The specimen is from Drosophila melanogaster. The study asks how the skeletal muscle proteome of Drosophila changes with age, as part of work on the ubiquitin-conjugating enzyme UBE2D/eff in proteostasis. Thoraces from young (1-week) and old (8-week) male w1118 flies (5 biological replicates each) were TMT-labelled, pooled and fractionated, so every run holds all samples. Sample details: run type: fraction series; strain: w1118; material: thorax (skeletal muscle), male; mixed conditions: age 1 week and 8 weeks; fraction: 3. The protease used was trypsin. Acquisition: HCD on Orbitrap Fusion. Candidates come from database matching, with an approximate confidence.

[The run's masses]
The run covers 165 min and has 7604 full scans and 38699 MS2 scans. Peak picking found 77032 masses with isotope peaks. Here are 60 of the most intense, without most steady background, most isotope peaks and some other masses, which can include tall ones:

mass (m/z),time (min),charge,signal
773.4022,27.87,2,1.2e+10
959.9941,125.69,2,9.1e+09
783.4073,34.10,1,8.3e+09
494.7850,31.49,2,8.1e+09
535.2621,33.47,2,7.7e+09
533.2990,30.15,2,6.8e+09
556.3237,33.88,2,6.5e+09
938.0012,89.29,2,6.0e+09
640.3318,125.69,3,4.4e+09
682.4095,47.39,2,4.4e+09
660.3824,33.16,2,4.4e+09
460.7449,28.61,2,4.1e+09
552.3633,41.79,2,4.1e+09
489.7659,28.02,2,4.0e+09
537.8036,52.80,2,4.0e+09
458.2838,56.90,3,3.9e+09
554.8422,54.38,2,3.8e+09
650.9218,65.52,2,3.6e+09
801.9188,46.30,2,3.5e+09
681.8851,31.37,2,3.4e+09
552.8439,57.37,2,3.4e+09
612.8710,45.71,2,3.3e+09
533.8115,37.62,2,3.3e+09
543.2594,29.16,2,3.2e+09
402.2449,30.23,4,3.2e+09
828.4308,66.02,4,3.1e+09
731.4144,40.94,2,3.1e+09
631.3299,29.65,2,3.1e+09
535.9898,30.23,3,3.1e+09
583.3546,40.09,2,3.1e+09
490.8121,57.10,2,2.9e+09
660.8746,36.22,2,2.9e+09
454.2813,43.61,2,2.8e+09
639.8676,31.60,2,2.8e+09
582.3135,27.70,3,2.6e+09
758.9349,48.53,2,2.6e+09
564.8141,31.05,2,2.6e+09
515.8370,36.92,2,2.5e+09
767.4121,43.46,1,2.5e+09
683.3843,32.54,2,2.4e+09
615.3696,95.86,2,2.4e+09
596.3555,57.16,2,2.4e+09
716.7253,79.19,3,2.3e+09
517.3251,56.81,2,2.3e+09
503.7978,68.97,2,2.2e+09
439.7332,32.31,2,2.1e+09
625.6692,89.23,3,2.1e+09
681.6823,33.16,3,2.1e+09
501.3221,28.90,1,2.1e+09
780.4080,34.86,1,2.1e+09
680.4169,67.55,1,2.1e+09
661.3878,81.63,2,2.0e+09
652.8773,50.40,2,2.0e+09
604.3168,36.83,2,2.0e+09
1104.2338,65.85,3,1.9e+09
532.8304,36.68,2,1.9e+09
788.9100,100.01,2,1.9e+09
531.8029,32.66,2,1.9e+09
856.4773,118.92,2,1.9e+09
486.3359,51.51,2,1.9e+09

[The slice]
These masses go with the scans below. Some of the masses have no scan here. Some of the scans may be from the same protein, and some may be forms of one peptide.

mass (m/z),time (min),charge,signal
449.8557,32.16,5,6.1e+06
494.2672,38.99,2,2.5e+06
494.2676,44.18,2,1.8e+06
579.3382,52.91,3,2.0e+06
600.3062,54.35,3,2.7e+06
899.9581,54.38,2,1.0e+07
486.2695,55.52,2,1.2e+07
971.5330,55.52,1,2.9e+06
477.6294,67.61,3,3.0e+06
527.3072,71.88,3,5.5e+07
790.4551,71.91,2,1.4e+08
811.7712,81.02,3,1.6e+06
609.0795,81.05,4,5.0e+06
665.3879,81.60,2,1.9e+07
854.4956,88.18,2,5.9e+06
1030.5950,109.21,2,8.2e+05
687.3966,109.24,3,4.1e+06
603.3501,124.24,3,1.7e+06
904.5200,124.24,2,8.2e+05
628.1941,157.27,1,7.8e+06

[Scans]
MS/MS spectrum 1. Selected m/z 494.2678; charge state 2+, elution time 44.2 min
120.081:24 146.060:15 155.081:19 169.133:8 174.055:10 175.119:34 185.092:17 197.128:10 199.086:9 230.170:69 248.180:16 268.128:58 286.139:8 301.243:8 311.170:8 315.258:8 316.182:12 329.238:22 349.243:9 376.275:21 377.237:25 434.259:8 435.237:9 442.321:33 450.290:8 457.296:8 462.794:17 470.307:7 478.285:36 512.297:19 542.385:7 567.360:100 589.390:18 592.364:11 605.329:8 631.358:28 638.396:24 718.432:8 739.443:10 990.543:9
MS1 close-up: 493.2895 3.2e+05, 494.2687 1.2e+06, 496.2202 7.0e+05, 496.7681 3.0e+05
Peaks accounted for: 175.12 [y1 +R], 435.24 [y3 +IM[+15.9949]], 631.36 [y5 +PV], 316.18 [y5++], 185.09 [b2 +[+42.0106]-AA], 286.14 [b3 +T], 470.31 [y4-CH4SO], 567.36 [y5-CH4SO], 638.40 [y6-CH4SO], 739.44 [y7-CH4SO], 268.13 [b3-H2O]
Candidate: [+42.0106]-AATAPVIM[+15.9949]R (prob. 99%)

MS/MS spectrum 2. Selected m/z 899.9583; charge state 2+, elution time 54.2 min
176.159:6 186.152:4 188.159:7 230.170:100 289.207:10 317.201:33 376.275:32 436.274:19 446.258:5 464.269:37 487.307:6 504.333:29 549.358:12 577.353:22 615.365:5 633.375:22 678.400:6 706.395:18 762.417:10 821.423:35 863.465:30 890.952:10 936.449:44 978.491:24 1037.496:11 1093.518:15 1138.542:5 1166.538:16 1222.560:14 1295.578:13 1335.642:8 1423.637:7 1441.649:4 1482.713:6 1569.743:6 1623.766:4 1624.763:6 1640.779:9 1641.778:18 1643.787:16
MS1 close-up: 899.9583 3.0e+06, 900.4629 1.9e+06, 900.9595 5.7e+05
Peaks accounted for: 376.28 [y1 +K[+229.1629]], 504.33 [y2 +Q], 633.38 [y3 +E], 762.42 [y4 +E], 863.47 [y5 +T], 978.49 [y6 +D], 1093.52 [y7 +D], 1222.56 [y8 +E], 1335.64 [y9 +L], 1482.71 [y10 +F], 317.20 [b1 +[+229.1629]-S], 464.27 [b2 +F], 577.35 [b3 +L], 706.40 [b4 +E], 821.42 [b5 +D], 936.45 [b6 +D], 1037.50 [b7 +T], 1166.54 [b8 +E], 1295.58 [b9 +E], 1423.64 [b10 +Q], 487.31 [y2-NH3], 615.37 [y3-H2O], 446.26 [b2-H2O], 289.21 [a1], 436.27 [a2], 549.36 [a3], 678.40 [a4], 1138.54 [a8], 890.95 [parent-H2O++], 230.17 [whole tag]
Candidate: [+229.1629]-SFLEDDTEEQK[+229.1629] (prob. 99%)

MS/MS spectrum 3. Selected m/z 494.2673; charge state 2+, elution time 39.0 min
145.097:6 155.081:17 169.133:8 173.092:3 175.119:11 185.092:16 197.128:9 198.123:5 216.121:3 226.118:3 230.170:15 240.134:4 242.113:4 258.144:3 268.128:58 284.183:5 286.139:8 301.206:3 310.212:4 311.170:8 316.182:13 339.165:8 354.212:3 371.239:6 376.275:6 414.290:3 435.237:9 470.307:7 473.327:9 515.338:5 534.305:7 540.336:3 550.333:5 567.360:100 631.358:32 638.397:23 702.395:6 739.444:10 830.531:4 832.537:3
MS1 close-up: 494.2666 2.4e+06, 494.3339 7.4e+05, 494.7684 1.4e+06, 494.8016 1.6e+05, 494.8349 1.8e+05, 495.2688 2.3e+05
Same precursor as scan 1, but 5 min earlier. The peaks in common include that scan's b2, b3, y1, y3, y5 and y5++.
Peaks accounted for: 175.12 [y1 +R], 435.24 [y3 +IM[+15.9949]], 534.31 [y4 +V], 631.36 [y5 +P], 316.18 [y5++], 702.40 [y6 +A], 185.09 [b2 +[+42.0106]-AA], 286.14 [b3 +T], 371.24 [y3-CH4SO], 470.31 [y4-CH4SO], 567.36 [y5-CH4SO], 284.18 [y5-CH4SO++], 638.40 [y6-CH4SO], 739.44 [y7-CH4SO], 268.13 [b3-H2O], 339.17 [b4-H2O], 258.14 [a3], 310.21 [PVI internal]
Candidate: [+42.0106]-AATAPVIM[+15.9949]R (prob. 99%)

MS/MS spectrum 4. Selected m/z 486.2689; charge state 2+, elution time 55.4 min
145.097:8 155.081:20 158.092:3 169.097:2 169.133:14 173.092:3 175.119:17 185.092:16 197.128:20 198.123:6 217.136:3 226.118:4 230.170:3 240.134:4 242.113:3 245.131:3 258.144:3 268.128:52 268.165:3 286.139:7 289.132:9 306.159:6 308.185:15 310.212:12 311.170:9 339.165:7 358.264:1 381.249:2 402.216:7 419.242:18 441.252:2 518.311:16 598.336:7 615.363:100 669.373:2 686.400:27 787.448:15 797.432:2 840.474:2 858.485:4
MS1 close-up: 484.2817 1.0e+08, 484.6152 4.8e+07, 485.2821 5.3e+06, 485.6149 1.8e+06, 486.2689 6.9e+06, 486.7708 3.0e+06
Against scan 3, this peptide measures about 16.00 Da lighter. The peaks in common include scan 3's b2, b3 and y1. Moved by the same mass, divided by the ion's charge: scan 3's y3 to 419.24, y4 to 518.31, y5 to 615.36, y5++ to 308.19, y6 to 686.40.
Peaks accounted for: 175.12 [y1 +R], 306.16 [y2 +M], 419.24 [y3 +I], 518.31 [y4 +V], 615.36 [y5 +P], 308.19 [y5++], 686.40 [y6 +A], 787.45 [y7 +T], 858.49 [y8 +A], 185.09 [b2 +[+42.0106]-AA], 286.14 [b3 +T], 158.09 [y1-NH3], 289.13 [y2-NH3], 402.22 [y3-NH3], 598.34 [y5-NH3], 669.37 [y6-NH3], 840.47 [y8-H2O], 268.13 [b3-H2O], 339.17 [b4-H2O], 258.14 [a3], 145.10 [AT-CO internal], 155.08 [AT-H2O internal], 169.10 [AP internal], 169.13 [PV-CO internal], 173.09 [AT internal], 197.13 [PV internal], 217.14 [IM-CO internal], 245.13 [IM internal], 268.17 [APV internal], 310.21 [PVI internal], 381.25 [APVI internal], 441.25 [PVIM internal]
Candidate: [+42.0106]-AATAPVIMR (prob. 99%)

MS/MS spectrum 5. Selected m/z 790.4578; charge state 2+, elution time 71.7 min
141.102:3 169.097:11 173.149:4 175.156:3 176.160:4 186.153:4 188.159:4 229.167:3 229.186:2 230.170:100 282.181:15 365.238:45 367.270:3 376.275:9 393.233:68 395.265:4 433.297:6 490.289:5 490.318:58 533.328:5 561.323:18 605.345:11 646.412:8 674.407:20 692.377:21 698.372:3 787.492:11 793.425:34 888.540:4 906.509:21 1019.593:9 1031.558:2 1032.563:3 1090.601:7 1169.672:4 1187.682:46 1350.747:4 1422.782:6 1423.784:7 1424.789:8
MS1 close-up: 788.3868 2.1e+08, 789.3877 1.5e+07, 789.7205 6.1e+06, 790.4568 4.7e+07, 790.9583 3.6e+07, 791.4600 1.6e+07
Peaks accounted for: 376.28 [y1 +K[+229.1629]], 433.30 [y2 +G], 490.32 [y3 +G], 605.35 [y4 +D], 692.38 [y5 +S], 793.43 [y6 +T], 906.51 [y7 +L], 1019.59 [y8 +L], 1187.68 [y10 +PA], 393.23 [b1 +[+229.1629]-Y], 490.29 [b2 +P], 561.32 [b3 +A], 674.41 [b4 +L], 787.49 [b5 +L], 888.54 [b6 +T], 1090.60 [b8 +SD], 1169.67 [y10-H2O], 365.24 [a1], 533.33 [a3], 646.41 [a4], 141.10 [PA-CO internal], 169.10 [PA internal], 282.18 [PAL internal], 395.27 [PALL internal], 230.17 [whole tag]
Candidate: [+229.1629]-YPALLTSDGGK[+229.1629] (prob. 99%)

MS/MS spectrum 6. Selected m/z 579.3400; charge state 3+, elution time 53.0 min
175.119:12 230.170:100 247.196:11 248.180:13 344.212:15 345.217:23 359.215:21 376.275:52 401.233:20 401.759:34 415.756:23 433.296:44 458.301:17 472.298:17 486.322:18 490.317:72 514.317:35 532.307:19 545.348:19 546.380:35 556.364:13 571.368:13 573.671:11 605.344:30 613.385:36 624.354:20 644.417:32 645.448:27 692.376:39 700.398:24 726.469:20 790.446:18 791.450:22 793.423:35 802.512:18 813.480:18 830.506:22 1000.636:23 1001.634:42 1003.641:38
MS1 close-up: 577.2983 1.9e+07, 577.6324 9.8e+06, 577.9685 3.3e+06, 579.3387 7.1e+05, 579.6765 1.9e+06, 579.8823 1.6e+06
Against scan 5, this peptide measures about 156.10 Da heavier. Recurring here: scan 5's y1, y2, y3, y4, y5 and y6. Moved by the same mass: scan 5's b4 to 830.51 (b5 here).
Peaks accounted for: 376.28 [y1 +K[+229.1629]], 433.30 [y2 +G], 490.32 [y3 +G], 605.34 [y4 +D], 692.38 [y5 +S], 793.42 [y6 +T], 359.22 [b4++], 830.51 [b5 +L], 415.76 [b5++], 472.30 [b6++ +L], 532.31 [b2-NH3], 700.40 [b4-NH3], 813.48 [b5-NH3], 802.51 [a5], 230.17 [whole tag]
Candidate: [+229.1629]-RYPALLTSDGGK[+229.1629] (prob. 99%)

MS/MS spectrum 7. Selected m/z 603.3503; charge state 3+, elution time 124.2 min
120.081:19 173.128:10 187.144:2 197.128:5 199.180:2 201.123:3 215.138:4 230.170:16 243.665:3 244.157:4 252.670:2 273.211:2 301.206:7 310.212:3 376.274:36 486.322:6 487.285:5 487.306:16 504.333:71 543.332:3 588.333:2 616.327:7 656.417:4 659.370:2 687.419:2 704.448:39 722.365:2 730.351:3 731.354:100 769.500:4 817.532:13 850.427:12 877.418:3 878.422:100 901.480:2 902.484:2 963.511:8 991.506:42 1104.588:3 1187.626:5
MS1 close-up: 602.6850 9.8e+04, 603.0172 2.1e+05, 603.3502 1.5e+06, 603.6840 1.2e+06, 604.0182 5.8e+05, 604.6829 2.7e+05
Peaks accounted for: 376.27 [y1 +K[+229.1629]], 504.33 [y2 +Q], 252.67 [y2++], 704.45 [y4 +TV], 817.53 [y5 +I], 301.21 [b1 +[+229.1629]-A], 487.29 [b2 +W], 616.33 [b3 +E], 731.35 [b4 +D], 878.42 [b5 +F], 991.51 [b6 +I], 1104.59 [b7 +I], 486.32 [y2-H2O], 487.31 [y2-NH3], 244.16 [y2-NH3++], 687.42 [y4-NH3], 1187.63 [b8-H2O], 273.21 [a1], 588.33 [a3], 850.43 [a5], 963.51 [a6], 173.13 [TV-CO internal], 187.14 [IT-CO internal], 197.13 [IT-H2O internal], 201.12 [TV internal], 215.14 [IT internal], 120.08 [Imm-F], 230.17 [whole tag]
Candidate: [+229.1629]-AWEDFIITVQK[+229.1629] (prob. 99%)

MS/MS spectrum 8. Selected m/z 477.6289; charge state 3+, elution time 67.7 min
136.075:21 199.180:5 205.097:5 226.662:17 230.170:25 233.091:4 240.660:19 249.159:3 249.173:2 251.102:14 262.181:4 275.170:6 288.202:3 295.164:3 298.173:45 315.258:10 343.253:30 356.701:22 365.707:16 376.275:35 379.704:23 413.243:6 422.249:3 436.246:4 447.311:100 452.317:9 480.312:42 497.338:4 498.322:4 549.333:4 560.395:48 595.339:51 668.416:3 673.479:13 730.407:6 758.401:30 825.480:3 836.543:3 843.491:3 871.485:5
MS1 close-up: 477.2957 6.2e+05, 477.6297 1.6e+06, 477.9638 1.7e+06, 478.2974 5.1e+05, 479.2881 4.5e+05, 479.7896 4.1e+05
Peaks accounted for: 376.28 [y1 +K[+229.1629]], 447.31 [y2 +A], 560.40 [y3 +I], 673.48 [y4 +L], 836.54 [y5 +Y], 343.25 [b1 +[+229.1629]-L], 480.31 [b2 +H], 240.66 [b2++], 595.34 [b3 +D], 298.17 [b3++], 758.40 [b4 +Y], 379.70 [b4++], 871.49 [b5 +L], 436.25 [b5++], 315.26 [a1], 452.32 [a2], 730.41 [a4], 843.49 [a5], 136.08 [Imm-Y], 230.17 [whole tag]
Candidate: [+229.1629]-LHDYLIAK[+229.1629] (prob. 99%)

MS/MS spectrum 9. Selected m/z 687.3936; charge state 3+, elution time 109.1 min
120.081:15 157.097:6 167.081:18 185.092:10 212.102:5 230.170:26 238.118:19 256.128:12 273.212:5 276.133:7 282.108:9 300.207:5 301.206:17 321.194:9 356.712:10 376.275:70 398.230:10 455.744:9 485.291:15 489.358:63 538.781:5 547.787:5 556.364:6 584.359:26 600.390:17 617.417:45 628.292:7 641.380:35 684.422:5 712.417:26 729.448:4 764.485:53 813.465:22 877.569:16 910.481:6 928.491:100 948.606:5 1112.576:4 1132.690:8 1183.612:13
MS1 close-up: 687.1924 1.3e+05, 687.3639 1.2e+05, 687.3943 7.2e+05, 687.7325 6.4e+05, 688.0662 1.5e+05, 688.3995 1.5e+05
Peaks accounted for: 376.28 [y1 +K[+229.1629]], 489.36 [y2 +L], 617.42 [y3 +Q], 764.49 [y4 +F], 877.57 [y5 +L], 948.61 [y6 +A], 1132.69 [y8 +PS], 301.21 [b1 +[+229.1629]-A], 485.29 [b3 +PS], 584.36 [b4 +V], 641.38 [b5 +G], 712.42 [b6 +A], 813.47 [b7 +T], 928.49 [b8 +D], 1112.58 [b10 +PS], 1183.61 [b11 +A], 600.39 [y3-NH3], 910.48 [b8-H2O], 273.21 [a1], 556.36 [a4], 684.42 [a6], 157.10 [VG internal], 167.08 [PS-H2O internal], 185.09 [PS internal], 238.12 [PSA-H2O internal], 256.13 [PSA internal], 276.13 [FQ internal], 120.08 [Imm-F], 230.17 [whole tag]
Candidate: [+229.1629]-APSVGATDPSALFQLK[+229.1629] (prob. 99%)

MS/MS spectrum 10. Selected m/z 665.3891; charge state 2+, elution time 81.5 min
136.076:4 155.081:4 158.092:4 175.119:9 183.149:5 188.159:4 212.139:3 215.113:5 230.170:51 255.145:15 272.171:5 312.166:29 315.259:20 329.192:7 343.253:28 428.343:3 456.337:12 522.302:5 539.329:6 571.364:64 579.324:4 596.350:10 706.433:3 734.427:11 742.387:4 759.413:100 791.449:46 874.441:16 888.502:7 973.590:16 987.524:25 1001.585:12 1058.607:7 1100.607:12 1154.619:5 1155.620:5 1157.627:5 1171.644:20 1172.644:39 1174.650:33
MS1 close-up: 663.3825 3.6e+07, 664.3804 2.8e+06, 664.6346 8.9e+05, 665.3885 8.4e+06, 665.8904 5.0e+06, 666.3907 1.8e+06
Peaks accounted for: 175.12 [y1 +R], 272.17 [y2 +P], 329.19 [y3 +G], 539.33 [y5 +PI], 596.35 [y6 +G], 759.41 [y7 +Y], 874.44 [y8 +D], 987.52 [y9 +L], 343.25 [b1 +[+229.1629]-L], 456.34 [b2 +L], 571.36 [b3 +D], 734.43 [b4 +Y], 791.45 [b5 +G], 888.50 [b6 +P], 1001.59 [b7 +I], 1058.61 [b8 +G], 158.09 [y1-NH3], 255.15 [y2-NH3], 312.17 [y3-NH3], 522.30 [y5-NH3], 579.32 [y6-NH3], 742.39 [y7-NH3], 315.26 [a1], 428.34 [a2], 706.43 [a4], 973.59 [a7], 155.08 [GP internal], 136.08 [Imm-Y], 230.17 [whole tag]
Candidate: [+229.1629]-LLDYGPIGPR (prob. 99%)

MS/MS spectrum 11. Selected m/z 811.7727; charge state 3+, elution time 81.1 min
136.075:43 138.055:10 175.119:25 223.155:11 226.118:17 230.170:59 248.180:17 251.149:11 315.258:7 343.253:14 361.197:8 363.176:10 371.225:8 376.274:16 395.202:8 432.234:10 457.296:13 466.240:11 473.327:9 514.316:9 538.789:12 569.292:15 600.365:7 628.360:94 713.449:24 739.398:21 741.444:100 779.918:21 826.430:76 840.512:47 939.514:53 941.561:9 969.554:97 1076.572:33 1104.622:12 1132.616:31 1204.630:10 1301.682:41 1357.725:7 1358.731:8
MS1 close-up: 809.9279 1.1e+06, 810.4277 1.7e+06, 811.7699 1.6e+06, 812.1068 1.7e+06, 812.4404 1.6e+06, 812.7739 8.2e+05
Peaks accounted for: 175.12 [y1 +R], 361.20 [y2 +W], 432.23 [y3 +A], 569.29 [y4 +H], 739.40 [y6 +GL], 826.43 [y7 +S], 939.51 [y8 +L], 1076.57 [y9 +H], 538.79 [y9++], 1204.63 [y10 +Q], 1301.68 [y11 +P], 343.25 [b1 +[+229.1629]-L], 457.30 [b2 +N], 514.32 [b3 +G], 628.36 [b4 +N], 741.44 [b5 +L], 840.51 [b6 +V], 969.55 [b7 +E], 1132.62 [b8 +Y], 1357.73 [b10 +PQ], 315.26 [a1], 600.37 [a4], 713.45 [a5], 941.56 [a7], 1104.62 [a8], 223.16 [HL-CO internal], 226.12 [PQ internal], 251.15 [HL internal], 363.18 [PQH internal], 371.23 [LSGL internal], 395.20 [HLSG internal], 466.24 [QHLS internal], 136.08 [Imm-Y], 230.17 [whole tag], 1358.73 [b10 13C]
Candidate: [+229.1629]-LNGNLVEYPQHLSGLHAWR (prob. 99%)

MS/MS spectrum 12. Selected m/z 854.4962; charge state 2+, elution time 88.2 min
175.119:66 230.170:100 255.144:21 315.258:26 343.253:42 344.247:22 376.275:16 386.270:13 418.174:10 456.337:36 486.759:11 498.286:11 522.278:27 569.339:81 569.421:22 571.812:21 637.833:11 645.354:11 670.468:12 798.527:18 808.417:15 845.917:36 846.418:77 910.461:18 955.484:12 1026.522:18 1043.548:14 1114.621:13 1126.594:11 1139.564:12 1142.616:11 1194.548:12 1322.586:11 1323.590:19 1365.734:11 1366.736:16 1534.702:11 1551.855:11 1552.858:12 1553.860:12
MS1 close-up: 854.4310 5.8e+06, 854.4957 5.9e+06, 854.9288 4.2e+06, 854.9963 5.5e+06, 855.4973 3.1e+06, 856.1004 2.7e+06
Peaks accounted for: 175.12 [y1 +R], 569.34 [y5], 910.46 [y8 +PED], 1139.56 [y10 +TQ], 1365.73 [y12 +LL], 343.25 [b1 +[+229.1629]-I], 456.34 [b2 +L], 569.42 [b3 +L], 670.47 [b4 +T], 798.53 [b5 +Q], 255.14 [y2-NH3], 315.26 [a1], 230.17 [whole tag], 1366.74 [y12 13C]
Candidate: [+229.1629]-ILLTQPEDSPLPR (prob. 99%)

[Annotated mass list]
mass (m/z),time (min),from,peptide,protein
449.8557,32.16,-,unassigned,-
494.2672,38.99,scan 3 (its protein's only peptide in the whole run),[+42.0106]-AATAPVIM[+15.9949]R,"3'(2'),5'-bisphosphate nucleotidase 1 (Q9VAG9) (rests on one peptide)"
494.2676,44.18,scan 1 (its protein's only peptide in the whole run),[+42.0106]-AATAPVIM[+15.9949]R,"3'(2'),5'-bisphosphate nucleotidase 1 (Q9VAG9) (rests on one peptide)"
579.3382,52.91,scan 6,[+229.1629]-RYPALLTSDGGK[+229.1629],apolpp
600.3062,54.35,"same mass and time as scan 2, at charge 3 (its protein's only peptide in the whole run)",[+229.1629]-SFLEDDTEEQK[+229.1629],HP1b (rests on one peptide)
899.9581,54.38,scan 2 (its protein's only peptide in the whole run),[+229.1629]-SFLEDDTEEQK[+229.1629],HP1b (rests on one peptide)
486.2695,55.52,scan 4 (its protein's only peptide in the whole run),[+42.0106]-AATAPVIMR,"3'(2'),5'-bisphosphate nucleotidase 1 (Q9VAG9) (rests on one peptide)"
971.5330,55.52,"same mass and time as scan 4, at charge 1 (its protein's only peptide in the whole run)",[+42.0106]-AATAPVIMR,"3'(2'),5'-bisphosphate nucleotidase 1 (Q9VAG9) (rests on one peptide)"
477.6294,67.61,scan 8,[+229.1629]-LHDYLIAK[+229.1629],apolpp
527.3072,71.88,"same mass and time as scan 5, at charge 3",[+229.1629]-YPALLTSDGGK[+229.1629],apolpp
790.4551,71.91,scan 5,[+229.1629]-YPALLTSDGGK[+229.1629],apolpp
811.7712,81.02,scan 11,[+229.1629]-LNGNLVEYPQHLSGLHAWR,apolpp
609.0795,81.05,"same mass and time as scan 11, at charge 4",[+229.1629]-LNGNLVEYPQHLSGLHAWR,apolpp
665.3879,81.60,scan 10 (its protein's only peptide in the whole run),[+229.1629]-LLDYGPIGPR,Nsf2 (rests on one peptide)
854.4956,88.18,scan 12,[+229.1629]-ILLTQPEDSPLPR,Crag
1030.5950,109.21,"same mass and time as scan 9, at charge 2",[+229.1629]-APSVGATDPSALFQLK[+229.1629],Crag
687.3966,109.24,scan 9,[+229.1629]-APSVGATDPSALFQLK[+229.1629],Crag
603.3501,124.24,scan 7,[+229.1629]-AWEDFIITVQK[+229.1629],apolpp
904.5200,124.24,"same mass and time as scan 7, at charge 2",[+229.1629]-AWEDFIITVQK[+229.1629],apolpp
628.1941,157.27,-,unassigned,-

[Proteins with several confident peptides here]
- Scans 5, 6, 7, 8 and 11: 5 peptides of Apolipophorins (apolpp, Q9V496). These scans cover residues 2545-2555, 2679-2686, 2857-2875 and 3109-3120 of its 3351 residues.
- Scans 9 and 12: 2 peptides of DENN domain-containing protein Crag (Crag, Q9W3D3). These scans cover residues 376-388 and 579-594 of its 1671 residues.